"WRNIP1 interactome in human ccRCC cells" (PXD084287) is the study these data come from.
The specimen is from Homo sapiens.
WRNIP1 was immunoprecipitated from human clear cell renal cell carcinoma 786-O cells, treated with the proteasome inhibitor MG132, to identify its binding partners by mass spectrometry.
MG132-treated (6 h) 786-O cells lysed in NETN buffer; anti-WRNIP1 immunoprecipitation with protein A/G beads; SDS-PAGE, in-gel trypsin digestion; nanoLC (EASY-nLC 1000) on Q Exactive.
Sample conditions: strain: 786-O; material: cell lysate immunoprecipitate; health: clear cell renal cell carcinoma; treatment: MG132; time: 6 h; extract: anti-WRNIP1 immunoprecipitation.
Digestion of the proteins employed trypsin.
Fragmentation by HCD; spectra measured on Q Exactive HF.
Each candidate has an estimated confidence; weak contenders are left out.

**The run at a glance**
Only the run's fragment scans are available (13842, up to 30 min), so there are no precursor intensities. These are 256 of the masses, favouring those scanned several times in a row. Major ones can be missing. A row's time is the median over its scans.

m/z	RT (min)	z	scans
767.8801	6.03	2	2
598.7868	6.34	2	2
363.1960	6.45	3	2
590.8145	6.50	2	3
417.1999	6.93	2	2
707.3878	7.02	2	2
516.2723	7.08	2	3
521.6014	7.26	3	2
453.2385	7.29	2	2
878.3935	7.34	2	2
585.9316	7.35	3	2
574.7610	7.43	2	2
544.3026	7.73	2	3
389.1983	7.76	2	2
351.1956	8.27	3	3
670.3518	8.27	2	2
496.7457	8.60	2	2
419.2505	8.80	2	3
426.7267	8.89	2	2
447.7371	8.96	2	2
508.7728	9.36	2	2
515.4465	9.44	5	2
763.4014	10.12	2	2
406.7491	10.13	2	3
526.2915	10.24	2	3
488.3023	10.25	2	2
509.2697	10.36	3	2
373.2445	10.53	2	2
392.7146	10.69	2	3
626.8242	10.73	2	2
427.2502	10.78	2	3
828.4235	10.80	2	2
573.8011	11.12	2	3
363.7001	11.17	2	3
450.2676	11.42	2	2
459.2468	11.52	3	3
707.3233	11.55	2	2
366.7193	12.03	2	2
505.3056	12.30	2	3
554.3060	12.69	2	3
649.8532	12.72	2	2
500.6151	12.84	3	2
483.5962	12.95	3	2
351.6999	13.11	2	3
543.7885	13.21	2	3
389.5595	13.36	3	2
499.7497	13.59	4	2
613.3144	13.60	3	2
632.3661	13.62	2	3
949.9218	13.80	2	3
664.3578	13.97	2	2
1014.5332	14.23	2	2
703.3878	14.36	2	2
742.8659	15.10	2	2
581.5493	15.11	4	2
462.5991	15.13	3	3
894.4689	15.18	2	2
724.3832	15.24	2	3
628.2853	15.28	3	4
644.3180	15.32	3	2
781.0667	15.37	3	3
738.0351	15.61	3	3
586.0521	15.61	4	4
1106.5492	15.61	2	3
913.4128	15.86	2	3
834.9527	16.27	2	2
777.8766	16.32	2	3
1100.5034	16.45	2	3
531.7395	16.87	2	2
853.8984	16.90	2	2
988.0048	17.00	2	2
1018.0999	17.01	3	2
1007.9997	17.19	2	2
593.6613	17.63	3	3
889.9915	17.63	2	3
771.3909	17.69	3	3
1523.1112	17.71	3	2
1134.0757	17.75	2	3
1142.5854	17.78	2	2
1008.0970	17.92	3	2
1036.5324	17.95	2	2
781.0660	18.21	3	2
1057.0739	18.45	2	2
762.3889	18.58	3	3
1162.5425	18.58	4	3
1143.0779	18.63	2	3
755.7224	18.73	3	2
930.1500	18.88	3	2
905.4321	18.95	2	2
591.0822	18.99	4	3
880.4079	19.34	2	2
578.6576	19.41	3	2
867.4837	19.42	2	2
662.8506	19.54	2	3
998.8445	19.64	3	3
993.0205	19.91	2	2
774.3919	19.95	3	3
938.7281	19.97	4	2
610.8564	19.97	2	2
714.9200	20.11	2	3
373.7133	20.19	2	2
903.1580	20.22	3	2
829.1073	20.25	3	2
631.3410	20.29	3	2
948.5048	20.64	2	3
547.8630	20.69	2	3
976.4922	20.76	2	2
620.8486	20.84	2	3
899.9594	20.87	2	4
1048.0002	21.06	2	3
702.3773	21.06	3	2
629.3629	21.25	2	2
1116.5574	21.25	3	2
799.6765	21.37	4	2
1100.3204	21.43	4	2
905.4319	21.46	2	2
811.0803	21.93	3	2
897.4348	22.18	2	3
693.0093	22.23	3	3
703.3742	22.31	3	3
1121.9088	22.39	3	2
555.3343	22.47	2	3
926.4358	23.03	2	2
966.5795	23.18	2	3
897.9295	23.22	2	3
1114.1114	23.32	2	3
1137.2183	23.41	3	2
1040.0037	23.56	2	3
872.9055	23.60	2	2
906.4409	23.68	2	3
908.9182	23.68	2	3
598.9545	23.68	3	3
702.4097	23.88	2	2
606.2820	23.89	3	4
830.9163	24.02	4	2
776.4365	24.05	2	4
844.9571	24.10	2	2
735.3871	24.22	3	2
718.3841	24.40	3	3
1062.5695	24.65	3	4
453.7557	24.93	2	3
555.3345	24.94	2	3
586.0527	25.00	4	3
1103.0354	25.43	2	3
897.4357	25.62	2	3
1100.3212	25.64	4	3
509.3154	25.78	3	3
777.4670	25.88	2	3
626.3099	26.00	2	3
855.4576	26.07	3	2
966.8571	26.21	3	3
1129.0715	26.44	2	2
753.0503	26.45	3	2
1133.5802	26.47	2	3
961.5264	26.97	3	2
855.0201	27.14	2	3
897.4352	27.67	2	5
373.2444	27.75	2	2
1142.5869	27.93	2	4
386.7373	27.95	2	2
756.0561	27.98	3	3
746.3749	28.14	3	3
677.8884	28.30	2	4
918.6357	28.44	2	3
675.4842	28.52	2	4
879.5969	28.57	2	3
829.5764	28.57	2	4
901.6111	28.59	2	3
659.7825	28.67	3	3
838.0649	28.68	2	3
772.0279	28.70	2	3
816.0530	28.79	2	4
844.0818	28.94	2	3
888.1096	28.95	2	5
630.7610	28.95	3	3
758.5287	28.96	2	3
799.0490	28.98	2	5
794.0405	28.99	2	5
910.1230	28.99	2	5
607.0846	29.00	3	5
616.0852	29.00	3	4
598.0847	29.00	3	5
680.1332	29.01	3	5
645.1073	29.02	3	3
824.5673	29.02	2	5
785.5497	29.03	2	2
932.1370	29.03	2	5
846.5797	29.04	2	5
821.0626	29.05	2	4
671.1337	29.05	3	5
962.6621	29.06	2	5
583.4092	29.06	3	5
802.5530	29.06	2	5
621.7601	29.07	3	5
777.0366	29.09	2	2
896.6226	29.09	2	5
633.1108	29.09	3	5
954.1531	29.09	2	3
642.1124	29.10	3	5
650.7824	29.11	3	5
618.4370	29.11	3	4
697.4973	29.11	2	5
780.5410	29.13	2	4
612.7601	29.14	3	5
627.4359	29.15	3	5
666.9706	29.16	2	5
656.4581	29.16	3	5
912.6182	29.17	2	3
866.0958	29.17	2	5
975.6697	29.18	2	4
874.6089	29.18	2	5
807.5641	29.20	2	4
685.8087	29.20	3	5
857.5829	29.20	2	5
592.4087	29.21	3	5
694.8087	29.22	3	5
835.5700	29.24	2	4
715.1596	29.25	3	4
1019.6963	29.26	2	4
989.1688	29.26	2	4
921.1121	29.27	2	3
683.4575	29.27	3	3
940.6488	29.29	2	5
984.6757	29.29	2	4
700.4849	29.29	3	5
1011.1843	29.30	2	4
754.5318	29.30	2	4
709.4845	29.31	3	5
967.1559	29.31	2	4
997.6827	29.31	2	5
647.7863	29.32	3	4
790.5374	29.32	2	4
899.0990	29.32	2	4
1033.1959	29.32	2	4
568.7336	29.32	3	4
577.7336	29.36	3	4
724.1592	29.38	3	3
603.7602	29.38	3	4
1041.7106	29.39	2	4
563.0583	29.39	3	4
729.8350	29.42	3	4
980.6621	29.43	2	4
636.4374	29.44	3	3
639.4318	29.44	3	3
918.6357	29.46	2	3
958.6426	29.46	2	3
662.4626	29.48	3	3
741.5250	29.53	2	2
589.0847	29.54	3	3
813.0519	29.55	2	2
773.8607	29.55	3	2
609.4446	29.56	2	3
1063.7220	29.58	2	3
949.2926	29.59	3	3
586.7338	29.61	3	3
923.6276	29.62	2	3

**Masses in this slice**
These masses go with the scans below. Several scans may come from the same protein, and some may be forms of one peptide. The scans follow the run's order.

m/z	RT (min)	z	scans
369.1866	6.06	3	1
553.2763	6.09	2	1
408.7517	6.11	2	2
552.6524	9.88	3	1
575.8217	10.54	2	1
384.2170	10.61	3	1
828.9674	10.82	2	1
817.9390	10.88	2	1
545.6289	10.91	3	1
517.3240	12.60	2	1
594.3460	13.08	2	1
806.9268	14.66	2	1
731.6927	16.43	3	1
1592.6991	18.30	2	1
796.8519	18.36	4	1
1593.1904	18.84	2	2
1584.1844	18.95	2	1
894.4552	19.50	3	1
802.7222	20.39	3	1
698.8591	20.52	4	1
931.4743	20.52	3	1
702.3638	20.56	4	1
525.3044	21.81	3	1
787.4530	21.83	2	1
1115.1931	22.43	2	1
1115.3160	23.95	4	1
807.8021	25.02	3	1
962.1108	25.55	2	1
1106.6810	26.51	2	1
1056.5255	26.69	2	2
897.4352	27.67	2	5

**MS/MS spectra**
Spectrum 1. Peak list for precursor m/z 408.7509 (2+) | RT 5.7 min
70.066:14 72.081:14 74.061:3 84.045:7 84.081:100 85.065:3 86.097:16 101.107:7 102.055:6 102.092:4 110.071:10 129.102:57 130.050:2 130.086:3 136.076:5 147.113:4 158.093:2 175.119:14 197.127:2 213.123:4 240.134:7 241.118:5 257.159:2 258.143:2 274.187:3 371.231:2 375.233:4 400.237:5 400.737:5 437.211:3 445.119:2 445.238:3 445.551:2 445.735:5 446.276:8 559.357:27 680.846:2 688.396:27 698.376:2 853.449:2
Peptide call: KELATVR (99%)
Protein: Large ribosomal subunit protein uL6 (RPL9, P32969)
Fragment matches:
175.119	y1
274.187	y2
375.233	y3
446.276	y4
559.357	y5
688.396	y6
258.143	b2
371.231	b3
158.093	y1-NH3
257.159	y2-NH3
240.134	b2-H2O
241.118	b2-NH3
213.123	b4-NH3²⁺
101.107	a1
400.237	prec-NH3²⁺
72.081	imm(V)
74.061	imm(T)
84.045	imm(E-H2O)
84.081	imm(K-NH3)
86.097	imm(L/I)
102.055	imm(E)
400.737	prec-NH3²⁺ 13C

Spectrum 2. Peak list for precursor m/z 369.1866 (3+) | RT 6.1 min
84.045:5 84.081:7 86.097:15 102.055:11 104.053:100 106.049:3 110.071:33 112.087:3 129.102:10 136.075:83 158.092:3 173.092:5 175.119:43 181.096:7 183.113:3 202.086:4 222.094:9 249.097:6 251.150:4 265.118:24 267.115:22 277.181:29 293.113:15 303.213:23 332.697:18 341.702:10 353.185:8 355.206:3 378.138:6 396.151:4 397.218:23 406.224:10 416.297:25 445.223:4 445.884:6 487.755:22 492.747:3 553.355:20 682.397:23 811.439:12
Peptide call: MYEEHLKR (99%)
Protein: Enhancer of rudimentary homolog (ERH, P84090)
Fragment matches:
175.119	y1
303.213	y2
416.297	y3
553.355	y4
277.181	y4²⁺
682.397	y5
341.702	y5²⁺
811.439	y6
406.224	y6²⁺
487.755	y7²⁺
158.092	y1-NH3
332.697	y5-H2O²⁺
397.218	y6-H2O²⁺
267.115	a2
251.150	internal HL
265.118	internal YE-CO
293.113	internal YE
378.138	internal EEH-H2O
396.151	internal EEH
84.045	imm(E-H2O)
84.081	imm(K-NH3)
86.097	imm(L/I)
102.055	imm(E)
104.053	imm(M)
110.071	imm(H)
112.087	imm(R-NH3)
136.075	imm(Y)

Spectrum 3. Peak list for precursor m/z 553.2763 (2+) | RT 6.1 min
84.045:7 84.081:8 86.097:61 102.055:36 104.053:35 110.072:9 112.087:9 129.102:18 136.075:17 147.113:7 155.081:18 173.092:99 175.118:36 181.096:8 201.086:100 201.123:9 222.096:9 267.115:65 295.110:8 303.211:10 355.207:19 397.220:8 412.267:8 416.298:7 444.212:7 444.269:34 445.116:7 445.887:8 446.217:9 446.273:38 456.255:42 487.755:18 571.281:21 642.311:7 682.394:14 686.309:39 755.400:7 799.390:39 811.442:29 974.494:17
Same neutral mass as scan 2, in a different charge state and at about the same time. Shared peaks include that scan's y1, y2, y3, y5, y6 and y7²⁺.
Peptide call: MYEEHLKR (99%)
Protein: Enhancer of rudimentary homolog (ERH, P84090)
Fragment matches:
175.118	y1
303.211	y2
416.298	y3
682.394	y5
811.442	y6
974.494	y7
487.755	y7²⁺
295.110	b2
397.220	y6-H2O²⁺
267.115	a2
84.045	imm(E-H2O)
84.081	imm(K-NH3)
86.097	imm(L/I)
102.055	imm(E)
104.053	imm(M)
110.072	imm(H)
112.087	imm(R-NH3)
136.075	imm(Y)

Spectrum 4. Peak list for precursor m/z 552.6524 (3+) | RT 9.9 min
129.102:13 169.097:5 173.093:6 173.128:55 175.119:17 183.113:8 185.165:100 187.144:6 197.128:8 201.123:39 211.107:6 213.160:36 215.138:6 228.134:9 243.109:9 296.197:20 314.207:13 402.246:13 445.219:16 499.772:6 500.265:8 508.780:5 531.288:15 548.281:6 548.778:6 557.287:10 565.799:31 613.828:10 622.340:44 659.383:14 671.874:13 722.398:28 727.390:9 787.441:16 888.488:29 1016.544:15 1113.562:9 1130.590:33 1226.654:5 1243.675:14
Peptide call: VLTVINQTQKENLR (99%)
Protein: Large ribosomal subunit protein uL29 (RPL35, P42766)
Fragment matches:
175.119	y1
402.246	y3
531.288	y4
659.383	y5
787.441	y6
888.488	y7
1016.544	y8
508.780	y8²⁺
1130.590	y9
565.799	y9²⁺
1243.675	y10
622.340	y10²⁺
671.874	y11²⁺
722.398	y12²⁺
213.160	b2
314.207	b3
499.772	y8-H2O²⁺
500.265	y8-NH3²⁺
1113.562	y9-NH3
557.287	y9-NH3²⁺
1226.654	y10-NH3
613.828	y10-NH3²⁺
296.197	b3-H2O
185.165	a2
173.128	internal TV-CO
183.113	internal TV-H2O
187.144	internal LT-CO
197.128	internal LT-H2O
201.123	internal TV
215.138	internal LT
228.134	internal IN
243.109	internal NQ

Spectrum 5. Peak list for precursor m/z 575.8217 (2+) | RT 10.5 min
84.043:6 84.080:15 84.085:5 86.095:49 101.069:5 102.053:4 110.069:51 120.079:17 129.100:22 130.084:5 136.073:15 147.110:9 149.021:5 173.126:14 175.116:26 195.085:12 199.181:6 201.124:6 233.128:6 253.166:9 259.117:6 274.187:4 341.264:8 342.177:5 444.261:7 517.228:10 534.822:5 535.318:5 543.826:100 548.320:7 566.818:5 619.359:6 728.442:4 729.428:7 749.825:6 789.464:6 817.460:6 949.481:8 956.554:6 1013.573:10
Peptide call: IRVM[+15.9949]LYPSR (60%) / other (40%)
Protein: Large ribosomal subunit protein eL33 (RPL35A, P18077), if the peptide is right
Fragment matches:
175.116	y1
342.177	y3-NH3
817.460	y7-CH4SO
253.166	b2-NH3
728.442	b6-CH4SO
341.264	a3
543.826	prec-CH4SO²⁺
566.818	prec-H2O²⁺
86.095	imm(L/I)
136.073	imm(Y)

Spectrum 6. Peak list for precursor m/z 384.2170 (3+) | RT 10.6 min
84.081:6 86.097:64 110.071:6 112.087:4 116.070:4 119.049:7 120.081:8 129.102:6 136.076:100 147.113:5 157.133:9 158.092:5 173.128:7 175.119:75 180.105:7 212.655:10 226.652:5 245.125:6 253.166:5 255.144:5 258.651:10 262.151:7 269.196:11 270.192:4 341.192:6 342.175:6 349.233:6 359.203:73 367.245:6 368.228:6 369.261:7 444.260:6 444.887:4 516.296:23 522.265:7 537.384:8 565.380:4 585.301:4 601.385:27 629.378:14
Peptide call: IRVM[+15.9949]LYPSR (99%)
Protein: Large ribosomal subunit protein eL33 (RPL35A, P18077)
Fragment matches:
175.119	y1
262.151	y2
359.203	y3
180.105	y3²⁺
522.265	y4
270.192	b2
369.261	b3
516.296	b4
258.651	b4²⁺
629.378	b5
158.092	y1-NH3
245.125	y2-NH3
341.192	y3-H2O
342.175	y3-NH3
253.166	b2-NH3
565.380	b5-CH4SO
601.385	a5
86.097	imm(L/I)
112.087	imm(R-NH3)
136.076	imm(Y)

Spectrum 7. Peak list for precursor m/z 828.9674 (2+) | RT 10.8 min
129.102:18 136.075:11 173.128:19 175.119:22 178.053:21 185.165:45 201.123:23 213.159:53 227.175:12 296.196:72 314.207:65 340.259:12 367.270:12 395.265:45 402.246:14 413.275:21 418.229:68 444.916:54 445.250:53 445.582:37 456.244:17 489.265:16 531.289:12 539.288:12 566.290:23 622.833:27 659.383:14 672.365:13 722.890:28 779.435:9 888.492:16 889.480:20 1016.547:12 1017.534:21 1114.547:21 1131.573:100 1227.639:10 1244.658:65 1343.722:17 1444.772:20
Peptide call: VLTVINQ[+0.9840]TQKENLR (45%) / VLTVINQTQ[+0.9840]KENLR (40%) / VLTVIN[+0.9840]QTQKENLR (15%)
Protein: Large ribosomal subunit protein uL29 (RPL35, P42766)
Fragment matches (top candidate):
175.119	y1
402.246	y3
531.289	y4
659.383	y5
888.492	y7
1017.534	y8
1131.573	y9
566.290	y9²⁺
1244.658	y10
622.833	y10²⁺
1343.722	y11
672.365	y11²⁺
1444.772	y12
722.890	y12²⁺
779.435	y13²⁺
213.159	b2
314.207	b3
413.275	b4
1114.547	y9-NH3
1227.639	y10-NH3
296.196	b3-H2O
395.265	b4-H2O
185.165	a2
173.128	internal TV-CO
201.123	internal TV
456.244	internal VINQ[+0.9840]

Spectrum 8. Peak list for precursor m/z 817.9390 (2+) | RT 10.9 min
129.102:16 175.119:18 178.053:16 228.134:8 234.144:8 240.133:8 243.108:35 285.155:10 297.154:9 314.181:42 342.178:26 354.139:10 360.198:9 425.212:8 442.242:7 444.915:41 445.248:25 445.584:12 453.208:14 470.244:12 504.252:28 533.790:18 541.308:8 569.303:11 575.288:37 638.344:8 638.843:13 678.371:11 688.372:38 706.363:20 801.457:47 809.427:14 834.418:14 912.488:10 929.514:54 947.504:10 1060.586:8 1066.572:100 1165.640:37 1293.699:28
Peptide call: GGAGVQVHQLLAGSGGAR (99%)
Protein: E3 ISG15--protein ligase HERC5 (HERC5, Q9UII4)
Fragment matches:
175.119	y1
360.198	y4
504.252	y6
575.288	y7
688.372	y8
801.457	y9
929.514	y10
1066.572	y11
533.790	y11²⁺
1165.640	y12
1293.699	y13
243.108	b4
342.178	b5
569.303	b7
706.363	b8
834.418	b9
947.504	b10
1060.586	b11
638.344	b14²⁺
912.488	y10-NH3
638.843	y13-NH3²⁺
453.208	b6-NH3
314.181	a5
541.308	a7
678.371	a8
809.427	prec-NH3²⁺
228.134	internal VQ
285.155	internal GVQ

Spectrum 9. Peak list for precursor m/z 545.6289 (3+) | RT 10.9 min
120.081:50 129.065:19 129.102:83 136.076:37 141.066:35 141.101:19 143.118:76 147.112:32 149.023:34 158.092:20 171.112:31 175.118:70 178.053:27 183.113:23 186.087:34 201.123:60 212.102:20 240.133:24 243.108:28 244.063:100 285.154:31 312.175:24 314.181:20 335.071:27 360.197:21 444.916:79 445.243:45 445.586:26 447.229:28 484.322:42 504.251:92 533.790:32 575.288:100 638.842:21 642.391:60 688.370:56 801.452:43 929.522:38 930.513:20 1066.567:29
Same neutral mass as scan 8, in a different charge state and at about the same time. Shared peaks include that scan's y1, y4, y6, y7, y8, y9, y11 and y11²⁺.
Peptide call: GGAGVQVHQLLAGSGGAR (99%)
Protein: E3 ISG15--protein ligase HERC5 (HERC5, Q9UII4)
Fragment matches:
175.118	y1
360.197	y4
447.229	y5
504.251	y6
575.288	y7
688.370	y8
801.452	y9
1066.567	y11
533.790	y11²⁺
186.087	b3
243.108	b4
638.842	y13-NH3²⁺
158.092	a3
285.154	internal GVQ

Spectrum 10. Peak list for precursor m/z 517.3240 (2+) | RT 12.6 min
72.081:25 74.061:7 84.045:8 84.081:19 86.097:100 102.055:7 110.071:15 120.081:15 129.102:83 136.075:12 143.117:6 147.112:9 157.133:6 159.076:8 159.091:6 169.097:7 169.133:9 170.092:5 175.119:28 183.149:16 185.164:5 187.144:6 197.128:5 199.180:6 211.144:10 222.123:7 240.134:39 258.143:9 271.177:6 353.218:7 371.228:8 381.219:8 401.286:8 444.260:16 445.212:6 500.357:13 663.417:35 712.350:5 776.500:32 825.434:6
Peptide call: EKIYVLLR (99%)
Protein: Enhancer of rudimentary homolog (ERH, P84090)
Fragment matches:
175.119	y1
401.286	y3
500.357	y4
663.417	y5
776.500	y6
258.143	b2
371.228	b3
271.177	y2-NH3
240.134	b2-H2O
353.218	b3-H2O
102.055	a1
72.081	imm(V)
84.045	imm(E-H2O)
84.081	imm(K-NH3)
86.097	imm(L/I)
136.075	imm(Y)

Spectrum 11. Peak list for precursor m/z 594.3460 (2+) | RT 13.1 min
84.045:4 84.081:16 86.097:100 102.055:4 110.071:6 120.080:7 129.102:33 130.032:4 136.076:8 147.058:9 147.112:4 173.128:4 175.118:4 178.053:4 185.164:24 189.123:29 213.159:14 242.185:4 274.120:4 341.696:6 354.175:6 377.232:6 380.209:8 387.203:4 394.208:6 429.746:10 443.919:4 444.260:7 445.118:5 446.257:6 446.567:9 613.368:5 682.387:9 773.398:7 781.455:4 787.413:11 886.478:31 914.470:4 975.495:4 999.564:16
Peptide call: IKSVGGAC[+71.0371]VLVA (40%) / other (60%)
Protein: Large ribosomal subunit protein uL15 (RPL27A, P46776), if the peptide is right
Fragment matches:
189.123	y2
242.185	b2
613.368	b7
787.413	b8
394.208	b8²⁺
886.478	b9
999.564	b10
185.164	internal VL-CO
213.159	internal VL
274.120	internal C[+71.0371]V
387.203	internal C[+71.0371]VL
84.081	imm(K-NH3)
86.097	imm(L/I)

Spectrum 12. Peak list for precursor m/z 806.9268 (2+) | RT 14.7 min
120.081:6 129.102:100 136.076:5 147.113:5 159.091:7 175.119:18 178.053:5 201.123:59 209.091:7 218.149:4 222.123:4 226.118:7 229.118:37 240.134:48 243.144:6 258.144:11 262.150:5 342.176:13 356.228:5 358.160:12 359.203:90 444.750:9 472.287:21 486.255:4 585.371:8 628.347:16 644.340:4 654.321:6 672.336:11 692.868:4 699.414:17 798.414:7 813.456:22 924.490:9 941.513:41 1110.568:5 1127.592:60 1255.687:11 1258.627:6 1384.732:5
Peptide call: DLEKWQNNLLPSR (99%)
Protein: Small ribosomal subunit protein uS8 (RPS15A, P62244)
Fragment matches:
175.119	y1
262.150	y2
359.203	y3
472.287	y4
585.371	y5
699.414	y6
813.456	y7
941.513	y8
1127.592	y9
1255.687	y10
628.347	y10²⁺
1384.732	y11
692.868	y11²⁺
229.118	b2
358.160	b3
486.255	b4
672.336	b5
342.176	y3-NH3
924.490	y8-NH3
1110.568	y9-NH3
654.321	b5-H2O
201.123	a2
644.340	a5
798.414	prec-NH3²⁺
240.134	internal EK-H2O
258.144	internal EK
159.091	imm(W)

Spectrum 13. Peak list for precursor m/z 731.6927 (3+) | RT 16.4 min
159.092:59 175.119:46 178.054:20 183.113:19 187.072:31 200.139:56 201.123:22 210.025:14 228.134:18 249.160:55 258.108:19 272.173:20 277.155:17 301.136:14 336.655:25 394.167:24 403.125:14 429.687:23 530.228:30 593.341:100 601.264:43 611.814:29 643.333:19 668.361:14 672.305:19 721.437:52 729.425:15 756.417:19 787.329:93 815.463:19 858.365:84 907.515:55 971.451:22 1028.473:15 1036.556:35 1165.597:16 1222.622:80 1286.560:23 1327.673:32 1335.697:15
Peptide call: M[+15.9949]AT[-18.0106]EVAADALGEEWKGYVVR (70%) / M[+15.9949]ATE[-18.0106]VAADALGEEWKGYVVR (15%) / other (15%)
Protein: Small ribosomal subunit protein eS6 (RPS6, P62753)
Fragment matches (top candidate):
175.119	y1
593.341	y5
721.437	y6
907.515	y7
1036.556	y8
1165.597	y9
1222.622	y10
611.814	y10²⁺
1335.697	y11
668.361	y11²⁺
530.228	b5
601.264	b6
672.305	b7
787.329	b8
858.365	b9
971.451	b10
1028.473	b11
1286.560	b13
187.072	internal AD
258.108	internal AAD
159.092	imm(W)

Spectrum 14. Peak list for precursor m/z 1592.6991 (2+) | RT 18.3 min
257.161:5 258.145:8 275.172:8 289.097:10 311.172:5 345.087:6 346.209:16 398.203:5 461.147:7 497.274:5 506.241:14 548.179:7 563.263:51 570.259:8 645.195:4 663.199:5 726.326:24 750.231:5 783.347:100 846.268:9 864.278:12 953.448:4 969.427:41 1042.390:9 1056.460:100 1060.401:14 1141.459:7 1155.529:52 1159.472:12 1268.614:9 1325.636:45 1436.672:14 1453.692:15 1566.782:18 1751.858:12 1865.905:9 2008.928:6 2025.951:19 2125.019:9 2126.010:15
Peptide call: DSC[+57.0215]QGDSGGPVVC[+57.0215]NGQLQGIVSWGYGC[+57.0215]AQK (99%)
Protein: Trypsin (P00761, Sus scrofa), a common contaminant
Fragment matches:
275.172	y2
346.209	y3
506.241	y4
563.263	y5
726.326	y6
783.347	y7
969.427	y8
1056.460	y9
1155.529	y10
1268.614	y11
1325.636	y12
1453.692	y13
1566.782	y14
1751.858	y16
1865.905	y17
2125.019	y19
548.179	b5
750.231	b7
864.278	b9
1060.401	b11
1159.472	b12
257.161	y2-H2O
258.145	y2-NH3
1436.672	y13-NH3
345.087	b3-H2O
645.195	b6-H2O
846.268	b9-H2O
1042.390	b11-H2O
1141.459	b12-H2O
289.097	internal C[+57.0215]Q
311.172	internal GGPV
461.147	internal C[+57.0215]QGD
2126.010	y19 13C

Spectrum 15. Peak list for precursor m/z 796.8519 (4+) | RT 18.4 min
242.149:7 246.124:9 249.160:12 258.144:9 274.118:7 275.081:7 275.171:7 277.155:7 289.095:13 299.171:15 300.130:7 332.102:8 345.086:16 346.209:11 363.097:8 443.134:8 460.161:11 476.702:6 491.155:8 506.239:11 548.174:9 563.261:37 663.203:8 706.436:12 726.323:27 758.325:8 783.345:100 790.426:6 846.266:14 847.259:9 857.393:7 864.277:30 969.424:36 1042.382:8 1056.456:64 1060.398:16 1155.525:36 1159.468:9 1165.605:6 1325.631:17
Same neutral mass as scan 14, at another charge and at about the same time. Shared peaks include that scan's y4, y5, y6, y7, y8, y9, y10 and y12.
Peptide call: DSC[+57.0215]QGDSGGPVVC[+57.0215]NGQLQGIVSWGYGC[+57.0215]AQK (99%)
Protein: Trypsin (P00761, Sus scrofa), a common contaminant
Fragment matches:
275.171	y2
346.209	y3
506.239	y4
563.261	y5
726.323	y6
783.345	y7
969.424	y8
1056.456	y9
1155.525	y10
1325.631	y12
363.097	b3
491.155	b4
548.174	b5
663.203	b6
864.277	b9
1060.398	b11
1159.468	b12
258.144	y2-NH3
476.702	y8-NH3²⁺
345.086	b3-H2O
846.266	b9-H2O
847.259	b9-NH3
1042.382	b11-H2O
242.149	internal QL
246.124	internal SW-CO
274.118	internal SW
275.081	internal C[+57.0215]N
289.095	internal C[+57.0215]Q
299.171	internal GQL
300.130	internal NGQ
332.102	internal C[+57.0215]NG
460.161	internal C[+57.0215]NGQ

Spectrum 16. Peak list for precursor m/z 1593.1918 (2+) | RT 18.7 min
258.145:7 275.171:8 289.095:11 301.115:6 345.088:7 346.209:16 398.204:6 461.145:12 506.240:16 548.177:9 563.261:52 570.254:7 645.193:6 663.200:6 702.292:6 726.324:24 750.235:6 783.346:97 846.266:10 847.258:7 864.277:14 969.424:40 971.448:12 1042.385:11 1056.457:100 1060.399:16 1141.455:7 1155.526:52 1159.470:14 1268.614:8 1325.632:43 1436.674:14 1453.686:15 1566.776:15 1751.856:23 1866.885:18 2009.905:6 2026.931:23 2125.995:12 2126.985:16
Against scan 14, the neutral mass is about 0.99 Da heavier. The peaks in common include that scan's y8, y9, y10, y11, y12, y13, y14 and y16. Moved by the same mass: scan 14's y17 to 1866.885, y19 to 2125.995.
Peptide call: DSC[+57.0215]QGDSGGPVVC[+57.0215]N[+0.9840]GQLQGIVSWGYGC[+57.0215]AQK (98%)
Protein: Trypsin (P00761, Sus scrofa), a common contaminant
Fragment matches:
275.171	y2
346.209	y3
506.240	y4
563.261	y5
726.324	y6
783.346	y7
969.424	y8
1056.457	y9
1155.526	y10
1268.614	y11
1325.632	y12
1453.686	y13
1566.776	y14
1751.856	y16
1866.885	y17
2125.995	y19
548.177	b5
663.200	b6
750.235	b7
864.277	b9
1060.399	b11
1159.470	b12
258.145	y2-NH3
1436.674	y13-NH3
345.088	b3-H2O
645.193	b6-H2O
846.266	b9-H2O
847.258	b9-NH3
1042.385	b11-H2O
1141.455	b12-H2O
289.095	internal C[+57.0215]Q
301.115	internal QGD
461.145	internal C[+57.0215]QGD
2126.985	y19 13C

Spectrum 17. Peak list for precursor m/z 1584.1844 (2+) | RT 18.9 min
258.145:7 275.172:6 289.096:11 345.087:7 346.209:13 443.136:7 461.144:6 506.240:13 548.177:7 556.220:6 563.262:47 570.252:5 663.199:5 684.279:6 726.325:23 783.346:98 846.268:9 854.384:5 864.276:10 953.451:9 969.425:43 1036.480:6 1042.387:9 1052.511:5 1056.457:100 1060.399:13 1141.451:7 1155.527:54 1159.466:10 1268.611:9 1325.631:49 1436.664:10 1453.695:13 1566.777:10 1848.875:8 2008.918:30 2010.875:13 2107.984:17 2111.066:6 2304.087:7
Compared with scan 15, the neutral mass is about 17.02 Da lighter. Shared peaks include that scan's y4, y5, y6, y7, y8, y9, y10 and y12.
Peptide call: DSC[+57.0215]QGDSGGPVVC[+57.0215]N[-17.0265]GQLQGIVSWGYGC[+57.0215]AQK (65%) / DSC[+57.0215]QGDSGGPVVC[+57.0215]NGQ[-17.0265]LQGIVSWGYGC[+57.0215]AQK (5%) / other (30%)
Protein: Trypsin (P00761, Sus scrofa), a common contaminant, if the peptide is right
Fragment matches (top candidate):
275.172	y2
346.209	y3
506.240	y4
563.262	y5
726.325	y6
783.346	y7
969.425	y8
1056.457	y9
1155.527	y10
1268.611	y11
1325.631	y12
1453.695	y13
1566.777	y14
1848.875	y17
2008.918	y18
2107.984	y19
2304.087	y21
548.177	b5
663.199	b6
864.276	b9
1060.399	b11
1159.466	b12
258.145	y2-NH3
1436.664	y13-NH3
345.087	b3-H2O
846.268	b9-H2O
1042.387	b11-H2O
1141.451	b12-H2O
289.096	internal C[+57.0215]Q
443.136	internal C[+57.0215]N[-17.0265]GQ
461.144	internal C[+57.0215]QGD

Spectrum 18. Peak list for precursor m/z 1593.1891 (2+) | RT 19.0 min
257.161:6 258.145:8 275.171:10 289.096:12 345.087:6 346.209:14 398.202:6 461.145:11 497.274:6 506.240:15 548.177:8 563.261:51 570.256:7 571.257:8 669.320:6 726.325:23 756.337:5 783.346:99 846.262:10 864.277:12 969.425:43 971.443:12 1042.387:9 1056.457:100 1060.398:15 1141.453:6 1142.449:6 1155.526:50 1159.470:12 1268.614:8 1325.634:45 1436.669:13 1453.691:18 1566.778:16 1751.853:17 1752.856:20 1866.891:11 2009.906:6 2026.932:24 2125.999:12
Same precursor as scan 16 and at about the same time. Recurring here: that scan's y10, y11, y12, y13, y14, y16, y17 and y19.
Peptide call: DSC[+57.0215]QGDSGGPVVC[+57.0215]N[+0.9840]GQLQGIVSWGYGC[+57.0215]AQK (95%)
Protein: Trypsin (P00761, Sus scrofa), a common contaminant
Fragment matches:
275.171	y2
346.209	y3
506.240	y4
563.261	y5
726.325	y6
783.346	y7
969.425	y8
1056.457	y9
1155.526	y10
1268.614	y11
1325.634	y12
1453.691	y13
1566.778	y14
1751.853	y16
1866.891	y17
2125.999	y19
548.177	b5
864.277	b9
1060.398	b11
1159.470	b12
257.161	y2-H2O
258.145	y2-NH3
1436.669	y13-NH3
345.087	b3-H2O
846.262	b9-H2O
1042.387	b11-H2O
1141.453	b12-H2O
1142.449	b12-NH3
289.096	internal C[+57.0215]Q
461.145	internal C[+57.0215]QGD
571.257	internal PVVC[+57.0215]N[+0.9840]
1752.856	y16 13C

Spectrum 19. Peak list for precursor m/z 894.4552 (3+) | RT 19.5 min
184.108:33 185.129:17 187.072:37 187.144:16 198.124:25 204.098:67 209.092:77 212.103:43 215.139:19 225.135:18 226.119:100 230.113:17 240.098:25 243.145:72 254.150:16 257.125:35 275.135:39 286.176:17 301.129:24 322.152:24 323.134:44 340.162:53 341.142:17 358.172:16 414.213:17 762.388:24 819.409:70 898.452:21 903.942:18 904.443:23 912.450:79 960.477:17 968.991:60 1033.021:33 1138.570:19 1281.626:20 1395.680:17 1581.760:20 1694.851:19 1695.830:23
Peptide call: NKPGVYTKVC[+57.0215]NYVNWIQQTIAAN (90%)
Protein: Trypsin (P00761, Sus scrofa), a common contaminant
Fragment matches:
204.098	y2
275.135	y3
243.145	b2
762.388	b13²⁺
819.409	b14²⁺
912.450	b15²⁺
968.991	b16²⁺
1033.021	b17²⁺
187.072	y2-NH3
257.125	y3-H2O
225.135	b2-H2O
226.119	b2-NH3
903.942	b15-NH3²⁺
960.477	b16-NH3²⁺
1138.570	b19-H2O²⁺
185.129	internal IA
187.144	internal TI-CO
212.103	internal QT-H2O
215.139	internal TI
230.113	internal QT
254.150	internal PGV
286.176	internal TIA
301.129	internal NW
340.162	internal QQT-H2O
358.172	internal QQT
414.213	internal NWI
904.443	b15-NH3²⁺ 13C

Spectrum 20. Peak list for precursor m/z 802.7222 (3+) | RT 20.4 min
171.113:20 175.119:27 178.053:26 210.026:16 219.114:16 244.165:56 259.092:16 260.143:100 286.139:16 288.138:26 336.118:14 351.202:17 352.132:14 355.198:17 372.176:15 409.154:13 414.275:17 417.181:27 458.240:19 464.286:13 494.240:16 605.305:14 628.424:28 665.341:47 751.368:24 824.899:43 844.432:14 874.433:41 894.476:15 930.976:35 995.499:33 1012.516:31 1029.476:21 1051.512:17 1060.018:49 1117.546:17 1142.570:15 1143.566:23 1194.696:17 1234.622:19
Peptide call: C[+71.0371]LEELVFGDVENDEDALLRR (40%) / other (60%)
Protein: U3 small nucleolar RNA-associated protein 18 homolog (UTP18, Q9Y5J1), if the peptide is right
Fragment matches:
175.119	y1
628.424	y5
665.341	y11²⁺
751.368	y13²⁺
824.899	y14²⁺
874.433	y15²⁺
930.976	y16²⁺
995.499	y17²⁺
1060.018	y18²⁺
288.138	b2
417.181	b3
1051.512	y18-NH3²⁺
260.143	a2
259.092	internal EE
372.176	internal LEE

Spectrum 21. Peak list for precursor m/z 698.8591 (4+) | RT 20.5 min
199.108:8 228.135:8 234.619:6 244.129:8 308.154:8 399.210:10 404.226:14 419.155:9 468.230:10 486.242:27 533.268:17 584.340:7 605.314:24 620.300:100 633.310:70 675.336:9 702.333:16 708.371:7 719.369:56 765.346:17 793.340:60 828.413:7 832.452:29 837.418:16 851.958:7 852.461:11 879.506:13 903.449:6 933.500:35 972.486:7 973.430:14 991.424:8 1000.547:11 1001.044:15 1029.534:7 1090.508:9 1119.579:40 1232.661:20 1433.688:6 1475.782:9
Peptide call: RNQSFC[+57.0215]PTVNLDKLWTLVSEQTR (99%)
Protein: Large ribosomal subunit protein uL15 (RPL27A, P46776)
Fragment matches:
404.226	y3
533.268	y4
620.300	y5
719.369	y6
832.452	y7
933.500	y8
1119.579	y9
1232.661	y10
1475.782	y12
851.958	y14²⁺
1000.547	y17²⁺
399.210	b3
486.242	b4
633.310	b5
793.340	b6
1090.508	b9
837.418	b14²⁺
468.230	b4-H2O
234.619	b4-H2O²⁺
308.154	b5-H2O²⁺
973.430	b8-H2O
828.413	b14-H2O²⁺
605.314	a5
765.346	a6
199.108	internal PT
228.135	internal NL
244.129	internal DK
852.461	y14²⁺ 13C
1001.044	y17²⁺ 13C

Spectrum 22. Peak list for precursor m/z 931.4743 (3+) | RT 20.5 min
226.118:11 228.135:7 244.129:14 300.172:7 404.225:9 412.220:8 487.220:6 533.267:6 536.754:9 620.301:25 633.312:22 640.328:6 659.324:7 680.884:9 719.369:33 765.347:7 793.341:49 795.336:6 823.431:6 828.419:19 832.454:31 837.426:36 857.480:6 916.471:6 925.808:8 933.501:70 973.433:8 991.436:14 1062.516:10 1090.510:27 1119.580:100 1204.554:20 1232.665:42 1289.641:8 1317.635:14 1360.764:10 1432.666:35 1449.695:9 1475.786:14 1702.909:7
Same neutral mass as scan 21, in a different charge state and at about the same time. The peaks in common include that scan's y4, y5, y6, y7, y8, y9, y10 and y12.
Peptide call: RNQSFC[+57.0215]PTVNLDKLWTLVSEQTR (99%)
Protein: Large ribosomal subunit protein uL15 (RPL27A, P46776)
Fragment matches:
404.225	y3
533.267	y4
620.301	y5
719.369	y6
832.454	y7
933.501	y8
1119.580	y9
1232.665	y10
1360.764	y11
680.884	y11²⁺
1475.786	y12
1702.909	y14
633.312	b5
793.341	b6
991.436	b8
1090.510	b9
1204.554	b10
1317.635	b11
659.324	b11²⁺
1432.666	b12
837.426	b14²⁺
916.471	y8-NH3
973.433	b8-H2O
487.220	b8-H2O²⁺
536.754	b9-H2O²⁺
828.419	b14-H2O²⁺
765.347	a6
1062.516	a9
1289.641	a11
925.808	prec-NH3³⁺
228.135	internal NL
244.129	internal DK
300.172	internal LW
412.220	internal PTVN
640.328	internal PTVNLD

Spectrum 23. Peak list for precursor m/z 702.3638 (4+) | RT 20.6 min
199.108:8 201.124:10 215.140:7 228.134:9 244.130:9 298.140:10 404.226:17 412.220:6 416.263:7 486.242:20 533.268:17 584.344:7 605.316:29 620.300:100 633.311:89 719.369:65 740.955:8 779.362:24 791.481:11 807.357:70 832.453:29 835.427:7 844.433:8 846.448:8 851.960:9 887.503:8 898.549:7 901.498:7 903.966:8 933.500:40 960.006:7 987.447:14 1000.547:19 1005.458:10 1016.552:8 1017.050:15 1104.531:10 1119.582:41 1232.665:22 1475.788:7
Against scan 21, the neutral mass is about 14.02 Da heavier. Shared peaks include that scan's y6, y7, y8, y9, y10, y12, y14²⁺ and y17²⁺. Shifted by that mass, divided by the ion's charge: scan 21's b6 to 807.357, b9 to 1104.531, b14²⁺ to 844.433.
Peptide call: RNQSFC[+71.0371]PTVNLDKLWTLVSEQTR (90%)
Protein: Large ribosomal subunit protein uL15 (RPL27A, P46776)
Fragment matches:
404.226	y3
533.268	y4
620.300	y5
719.369	y6
832.453	y7
933.500	y8
1119.582	y9
1232.665	y10
1475.788	y12
851.960	y14²⁺
901.498	y15²⁺
1000.547	y17²⁺
486.242	b4
633.311	b5
807.357	b6
1005.458	b8
1104.531	b9
844.433	b14²⁺
987.447	b8-H2O
835.427	b14-H2O²⁺
605.316	a5
779.362	a6
199.108	internal PT
201.124	internal TV
215.140	internal TL
228.134	internal NL
244.130	internal DK
412.220	internal PTVN

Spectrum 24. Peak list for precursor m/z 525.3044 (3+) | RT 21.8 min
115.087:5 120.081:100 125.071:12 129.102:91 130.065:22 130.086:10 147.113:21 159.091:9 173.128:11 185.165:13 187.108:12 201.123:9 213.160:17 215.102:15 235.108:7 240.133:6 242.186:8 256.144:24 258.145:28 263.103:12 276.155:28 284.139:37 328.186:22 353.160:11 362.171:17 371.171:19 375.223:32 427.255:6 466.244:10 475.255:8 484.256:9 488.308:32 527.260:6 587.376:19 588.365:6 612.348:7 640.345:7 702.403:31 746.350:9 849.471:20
Peptide call: LKPWSLFDVLVEK (99%)
Protein: SRSF protein kinase 2 (SRPK2, P78362)
Fragment matches:
147.113	y1
276.155	y2
375.223	y3
488.308	y4
587.376	y5
702.403	y6
849.471	y7
242.186	b2
612.348	b5
129.102	y1-H2O
130.086	y1-NH3
258.145	y2-H2O
173.128	internal SL-CO
185.165	internal VL-CO
187.108	internal DV-CO
201.123	internal SL
213.160	internal VL
215.102	internal DV
235.108	internal FD-CO
256.144	internal PW-CO
263.103	internal FD
284.139	internal PW
328.186	internal DVL
353.160	internal PWS-H2O
362.171	internal FDV
371.171	internal PWS
427.255	internal DVLV
475.255	internal LFDV
484.256	internal PWSL
746.350	internal PWSLFD
120.081	imm(F)
159.091	imm(W)

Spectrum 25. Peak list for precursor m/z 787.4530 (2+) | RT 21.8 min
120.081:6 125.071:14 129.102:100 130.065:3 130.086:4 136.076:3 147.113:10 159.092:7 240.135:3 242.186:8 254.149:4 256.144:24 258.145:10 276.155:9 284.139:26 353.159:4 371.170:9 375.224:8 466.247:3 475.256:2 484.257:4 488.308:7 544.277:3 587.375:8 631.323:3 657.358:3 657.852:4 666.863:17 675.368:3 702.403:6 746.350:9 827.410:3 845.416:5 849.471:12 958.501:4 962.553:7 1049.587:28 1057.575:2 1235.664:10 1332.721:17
The same neutral mass as scan 24, at another charge and at about the same time. Shared peaks include scan 24's b2, y1, y2, y3, y4, y5, y6 and y7.
Peptide call: LKPWSLFDVLVEK (99%)
Protein: SRSF protein kinase 2 (SRPK2, P78362)
Fragment matches:
147.113	y1
276.155	y2
375.224	y3
488.308	y4
587.375	y5
702.403	y6
849.471	y7
962.553	y8
1049.587	y9
1235.664	y10
1332.721	y11
666.863	y11²⁺
242.186	b2
129.102	y1-H2O
130.086	y1-NH3
258.145	y2-H2O
657.852	y11-H2O²⁺
256.144	internal PW-CO
284.139	internal PW
353.159	internal PWS-H2O
371.170	internal PWS
475.256	internal LFDV
484.257	internal PWSL
631.323	internal PWSLF
746.350	internal PWSLFD
120.081	imm(F)
159.092	imm(W)

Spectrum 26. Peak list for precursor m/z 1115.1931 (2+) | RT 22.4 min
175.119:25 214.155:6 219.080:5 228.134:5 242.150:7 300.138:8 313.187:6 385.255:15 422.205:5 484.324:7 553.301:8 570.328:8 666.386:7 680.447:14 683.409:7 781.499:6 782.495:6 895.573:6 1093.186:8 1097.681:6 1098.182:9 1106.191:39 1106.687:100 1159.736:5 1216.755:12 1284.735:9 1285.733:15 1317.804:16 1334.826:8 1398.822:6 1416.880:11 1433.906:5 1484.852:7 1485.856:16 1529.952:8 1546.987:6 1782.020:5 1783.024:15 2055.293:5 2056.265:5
Peptide call: QLASGLLLVTGPLVLNRVPLR (90%)
Protein: Large ribosomal subunit protein eL6 (RPL6, Q02878)
Fragment matches:
175.119	y1
385.255	y3
484.324	y4
1334.826	y12
1433.906	y13
1546.987	y14
242.150	b2
313.187	b3
570.328	b6
683.409	b7
895.573	b9
2055.293	b20
1159.736	y10-NH3
1216.755	y11-NH3
1317.804	y12-NH3
1416.880	y13-NH3
1529.952	y14-NH3
553.301	b6-NH3
666.386	b7-NH3
214.155	a2
1106.191	prec-H2O²⁺
1106.687	prec-NH3²⁺
228.134	internal LN
Likely interfering peptide: MSVQPTVSLGGFEITPPVVLR (2+, m/z 1114.11): b2 219.080, y6 680.447, y7 781.499, y12 1284.735, y14 1484.852, y17 1782.020

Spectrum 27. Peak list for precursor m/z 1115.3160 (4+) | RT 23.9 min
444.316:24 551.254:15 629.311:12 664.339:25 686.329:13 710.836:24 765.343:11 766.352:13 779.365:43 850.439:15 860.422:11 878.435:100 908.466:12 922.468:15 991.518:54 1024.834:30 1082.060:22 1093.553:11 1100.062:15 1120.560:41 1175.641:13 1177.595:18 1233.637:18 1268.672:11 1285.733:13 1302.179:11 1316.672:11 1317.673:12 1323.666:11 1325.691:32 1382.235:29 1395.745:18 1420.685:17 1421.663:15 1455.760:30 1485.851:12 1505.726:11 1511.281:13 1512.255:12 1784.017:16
Peptide call: LGEHNIDVLEGNEQFINAAKIITHPN[-17.0265]FNGNTLDNDIMLIK (10%) / LGEHNIDVLEGNEQFINAAKIITHPNFN[-17.0265]GNTLDNDIMLIK (10%) / LGEHNIDVLEGNEQFINAAKIITHPNFNGN[-17.0265]TLDNDIMLIK (10%) / other (70%)
Protein: Trypsin (P00761, Sus scrofa), a common contaminant, if the peptide is right
Fragment matches (top candidate):
1175.641	y10
1268.672	y23²⁺
1325.691	y24²⁺
1382.235	y25²⁺
1455.760	y26²⁺
551.254	b5
664.339	b6
779.365	b7
878.435	b8
991.518	b9
1120.560	b10
1177.595	b11
1420.685	b13
710.836	b13²⁺
1316.672	y24-H2O²⁺
1511.281	y27-NH3²⁺
860.422	b8-H2O
766.352	b14-NH3²⁺
850.439	a8

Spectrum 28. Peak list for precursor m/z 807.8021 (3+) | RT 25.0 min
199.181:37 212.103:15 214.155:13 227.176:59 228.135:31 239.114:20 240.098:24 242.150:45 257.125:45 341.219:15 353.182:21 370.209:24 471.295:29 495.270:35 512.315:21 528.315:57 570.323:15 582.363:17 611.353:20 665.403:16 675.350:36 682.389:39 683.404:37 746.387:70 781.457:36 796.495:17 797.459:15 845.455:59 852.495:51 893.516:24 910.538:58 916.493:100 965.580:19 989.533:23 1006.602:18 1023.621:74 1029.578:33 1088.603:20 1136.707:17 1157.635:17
Peptide call: ILVQQTLNILQQLAVAM[+15.9949]GPNIK (99%)
Protein: Cytoskeleton-associated protein 5 (CKAP5, Q14008)
Fragment matches:
471.295	y4
528.315	y5
675.350	y6
746.387	y7
845.455	y8
916.493	y9
1029.578	y10
1157.635	y11
227.176	b2
582.363	b5
683.404	b6
796.495	b7
910.538	b8
1023.621	b9
1136.707	b10
611.353	y6-CH4SO
682.389	y7-CH4SO
781.457	y8-CH4SO
852.495	y9-CH4SO
965.580	y10-CH4SO
665.403	b6-H2O
893.516	b8-NH3
1006.602	b9-NH3
199.181	a2
212.103	internal PN
214.155	internal LQ-CO
228.135	internal VQ
242.150	internal LQ
257.125	internal QQ
341.219	internal LVQ
370.209	internal LQQ

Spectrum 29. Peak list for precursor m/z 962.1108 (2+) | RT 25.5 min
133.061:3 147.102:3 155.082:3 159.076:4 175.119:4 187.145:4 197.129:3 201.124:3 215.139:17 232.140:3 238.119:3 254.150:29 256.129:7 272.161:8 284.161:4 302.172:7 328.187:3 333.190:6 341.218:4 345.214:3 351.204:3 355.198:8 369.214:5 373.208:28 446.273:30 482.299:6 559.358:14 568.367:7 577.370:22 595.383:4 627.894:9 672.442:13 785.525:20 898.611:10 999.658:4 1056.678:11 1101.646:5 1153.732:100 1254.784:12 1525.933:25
Peptide call: KLRASITPGTILIILTGR (99%)
Protein: Large ribosomal subunit protein eL6 (RPL6, Q02878)
Fragment matches:
175.119	y1
232.140	y2
333.190	y3
446.273	y4
559.358	y5
672.442	y6
785.525	y7
898.611	y8
999.658	y9
1056.678	y10
1153.732	y11
577.370	y11²⁺
1254.784	y12
627.894	y12²⁺
1525.933	y15
568.367	y11-H2O²⁺
155.082	internal PG
159.076	internal AS
187.145	internal IT-CO
197.129	internal IT-H2O
201.124	internal SI
215.139	internal IT
238.119	internal TPG-H2O
254.150	internal ASI-H2O
256.129	internal TPG
272.161	internal ASI
284.161	internal SIT-H2O
302.172	internal SIT
369.214	internal ITPG
373.208	internal ASIT
482.299	internal PGTIL
595.383	internal PGTILI

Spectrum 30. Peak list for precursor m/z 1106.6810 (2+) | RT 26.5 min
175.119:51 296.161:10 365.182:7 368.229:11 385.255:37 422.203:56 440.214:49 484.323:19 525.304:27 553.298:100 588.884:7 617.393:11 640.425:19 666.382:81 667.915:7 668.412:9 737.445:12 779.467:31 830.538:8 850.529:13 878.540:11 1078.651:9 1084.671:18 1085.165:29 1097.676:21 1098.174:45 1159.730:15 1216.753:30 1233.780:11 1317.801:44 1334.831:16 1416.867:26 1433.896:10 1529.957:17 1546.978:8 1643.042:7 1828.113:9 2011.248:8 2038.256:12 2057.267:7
Relative to scan 26, the neutral mass is about 17.02 Da lighter. Shared peaks include that scan's y1, y3, y4, y12, y13 and y14. Shifted by that mass: scan 26's b3 to 296.161, b6 to 553.298, b7 to 666.382, b9 to 878.540, b20 to 2038.256.
Peptide call: [-17.0265]-QLASGLLLVTGPLVLNRVPLR (99%)
Protein: Large ribosomal subunit protein eL6 (RPL6, Q02878)
Fragment matches:
175.119	y1
385.255	y3
484.323	y4
640.425	y5
588.884	y10²⁺
1233.780	y11
617.393	y11²⁺
1334.831	y12
667.915	y12²⁺
1433.896	y13
1546.978	y14
830.538	y15²⁺
296.161	b3
440.214	b5
553.298	b6
666.382	b7
779.467	b8
878.540	b9
1828.113	b18
2038.256	b20
368.229	y3-NH3
737.445	y6-NH3
850.529	y7-NH3
1159.730	y10-NH3
1216.753	y11-NH3
1317.801	y12-NH3
1416.867	y13-NH3
1529.957	y14-NH3
1643.042	y15-NH3
365.182	b4-H2O
422.203	b5-H2O
525.304	a6
1097.676	prec-H2O²⁺
1098.174	prec-NH3²⁺
668.412	y12²⁺ 13C

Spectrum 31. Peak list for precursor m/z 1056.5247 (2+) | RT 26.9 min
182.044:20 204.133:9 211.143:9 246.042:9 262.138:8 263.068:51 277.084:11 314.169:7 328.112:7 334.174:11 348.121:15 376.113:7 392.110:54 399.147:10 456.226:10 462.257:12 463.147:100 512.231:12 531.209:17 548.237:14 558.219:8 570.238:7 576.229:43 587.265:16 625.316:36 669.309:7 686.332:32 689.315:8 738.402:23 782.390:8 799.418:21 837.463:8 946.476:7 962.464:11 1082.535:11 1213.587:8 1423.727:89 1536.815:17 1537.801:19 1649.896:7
Peptide call: DM[+15.9949]EALLPLMNMVIYSIDK (99%)
Protein: PAT complex subunit CCDC47 (CCDC47, Q96A33)
Fragment matches:
262.138	y2
462.257	y4
625.316	y5
738.402	y6
837.463	y7
1213.587	y10
1423.727	y12
1536.815	y13
1649.896	y14
263.068	b2
392.110	b3
463.147	b4
576.229	b5
689.315	b6
328.112	b3-CH4SO
399.147	b4-CH4SO
512.231	b5-CH4SO
558.219	b5-H2O
548.237	a5
211.143	internal LP
277.084	internal M[+15.9949]E
314.169	internal EAL
348.121	internal M[+15.9949]EA
456.226	internal PLMN
587.265	internal PLMNM
686.332	internal PLMNMV

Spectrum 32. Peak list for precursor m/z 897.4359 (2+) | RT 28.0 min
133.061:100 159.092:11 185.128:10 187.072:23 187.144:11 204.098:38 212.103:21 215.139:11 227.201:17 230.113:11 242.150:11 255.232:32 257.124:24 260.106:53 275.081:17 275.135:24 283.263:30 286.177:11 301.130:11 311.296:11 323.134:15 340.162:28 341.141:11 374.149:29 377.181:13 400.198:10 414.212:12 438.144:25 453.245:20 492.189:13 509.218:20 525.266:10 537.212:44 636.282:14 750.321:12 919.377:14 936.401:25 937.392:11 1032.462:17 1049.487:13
Peptide call: VC[+57.0215]NYVNWIQQTIAAN (99%)
Protein: Trypsin (P00761, Sus scrofa), a common contaminant
Fragment matches:
133.061	y1
204.098	y2
275.135	y3
260.106	b2
374.149	b3
537.212	b4
636.282	b5
750.321	b6
936.401	b7
1049.487	b8
187.072	y2-NH3
257.124	y3-H2O
919.377	b7-NH3
1032.462	b8-NH3
509.218	a4
185.128	internal IA
187.144	internal TI-CO
212.103	internal QT-H2O
215.139	internal TI
230.113	internal QT
242.150	internal IQ
275.081	internal C[+57.0215]N
286.177	internal TIA
301.130	internal NW
377.181	internal NYV
400.198	internal VNW
414.212	internal NWI
438.144	internal C[+57.0215]NY
159.092	imm(W)

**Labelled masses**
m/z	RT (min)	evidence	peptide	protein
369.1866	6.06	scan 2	MYEEHLKR	ERH
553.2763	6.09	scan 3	MYEEHLKR	ERH
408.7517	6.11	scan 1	KELATVR	RPL9
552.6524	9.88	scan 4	VLTVINQTQKENLR	RPL35
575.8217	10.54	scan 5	IRVM[+15.9949]LYPSR (uncertain)	RPL35A, if the peptide is right
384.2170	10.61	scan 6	IRVM[+15.9949]LYPSR	RPL35A
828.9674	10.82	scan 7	VLTVINQ[+0.9840]TQKENLR (site uncertain)	RPL35
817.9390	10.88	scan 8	GGAGVQVHQLLAGSGGAR	HERC5
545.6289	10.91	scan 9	GGAGVQVHQLLAGSGGAR	HERC5
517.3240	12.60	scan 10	EKIYVLLR	ERH
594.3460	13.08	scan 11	IKSVGGAC[+71.0371]VLVA (only a guess)	RPL27A, if the peptide is right
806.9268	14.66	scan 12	DLEKWQNNLLPSR	RPS15A
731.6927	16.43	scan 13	M[+15.9949]AT[-18.0106]EVAADALGEEWKGYVVR (site uncertain)	RPS6
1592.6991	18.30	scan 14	DSC[+57.0215]QGDSGGPVVC[+57.0215]NGQLQGIVSWGYGC[+57.0215]AQK	Trypsin (P00761) of Sus scrofa, a contaminant
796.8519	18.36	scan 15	DSC[+57.0215]QGDSGGPVVC[+57.0215]NGQLQGIVSWGYGC[+57.0215]AQK	Trypsin (P00761) of Sus scrofa, a contaminant
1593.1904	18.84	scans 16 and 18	DSC[+57.0215]QGDSGGPVVC[+57.0215]N[+0.9840]GQLQGIVSWGYGC[+57.0215]AQK	Trypsin (P00761) of Sus scrofa, a contaminant
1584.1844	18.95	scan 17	DSC[+57.0215]QGDSGGPVVC[+57.0215]N[-17.0265]GQLQGIVSWGYGC[+57.0215]AQK (uncertain)	Trypsin (P00761) of Sus scrofa, a contaminant, if the peptide is right
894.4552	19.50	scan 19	NKPGVYTKVC[+57.0215]NYVNWIQQTIAAN	Trypsin (P00761) of Sus scrofa, a contaminant
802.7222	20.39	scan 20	C[+71.0371]LEELVFGDVENDEDALLRR (only a guess)	UTP18, if the peptide is right
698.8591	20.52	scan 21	RNQSFC[+57.0215]PTVNLDKLWTLVSEQTR	RPL27A
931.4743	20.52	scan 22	RNQSFC[+57.0215]PTVNLDKLWTLVSEQTR	RPL27A
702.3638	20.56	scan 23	RNQSFC[+71.0371]PTVNLDKLWTLVSEQTR	RPL27A
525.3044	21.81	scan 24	LKPWSLFDVLVEK	SRPK2
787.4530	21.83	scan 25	LKPWSLFDVLVEK	SRPK2
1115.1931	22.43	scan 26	QLASGLLLVTGPLVLNRVPLR	RPL6
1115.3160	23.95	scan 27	LGEHNIDVLEGNEQFINAAKIITHPN[-17.0265]FNGNTLDNDIMLIK (only a guess)	Trypsin (P00761) of Sus scrofa, a contaminant, if the peptide is right
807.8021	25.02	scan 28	ILVQQTLNILQQLAVAM[+15.9949]GPNIK	CKAP5
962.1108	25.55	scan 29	KLRASITPGTILIILTGR	RPL6
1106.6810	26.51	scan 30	[-17.0265]-QLASGLLLVTGPLVLNRVPLR	RPL6
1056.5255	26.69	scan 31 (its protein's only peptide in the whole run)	DM[+15.9949]EALLPLMNMVIYSIDK	CCDC47 (rests on one peptide)
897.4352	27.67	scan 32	VC[+57.0215]NYVNWIQQTIAAN	Trypsin (P00761) of Sus scrofa, a contaminant

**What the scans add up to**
- Scans 2, 3 and 10: 2 peptides of Enhancer of rudimentary homolog (ERH, P84090). These scans cover residues 35-42 and 89-96 of its 104 residues.
- Scans 14, 15, 16, 18, 19 and 32: 3 peptides of Trypsin (P00761, Sus scrofa), a common contaminant. These scans cover residues 179-231 of its 231 residues. Scans 17 and 27 may belong here too.
- Scans 26, 29 and 30: 2 peptides of Large ribosomal subunit protein eL6 (RPL6, Q02878). These scans cover residues 139-156 and 167-187 of its 288 residues.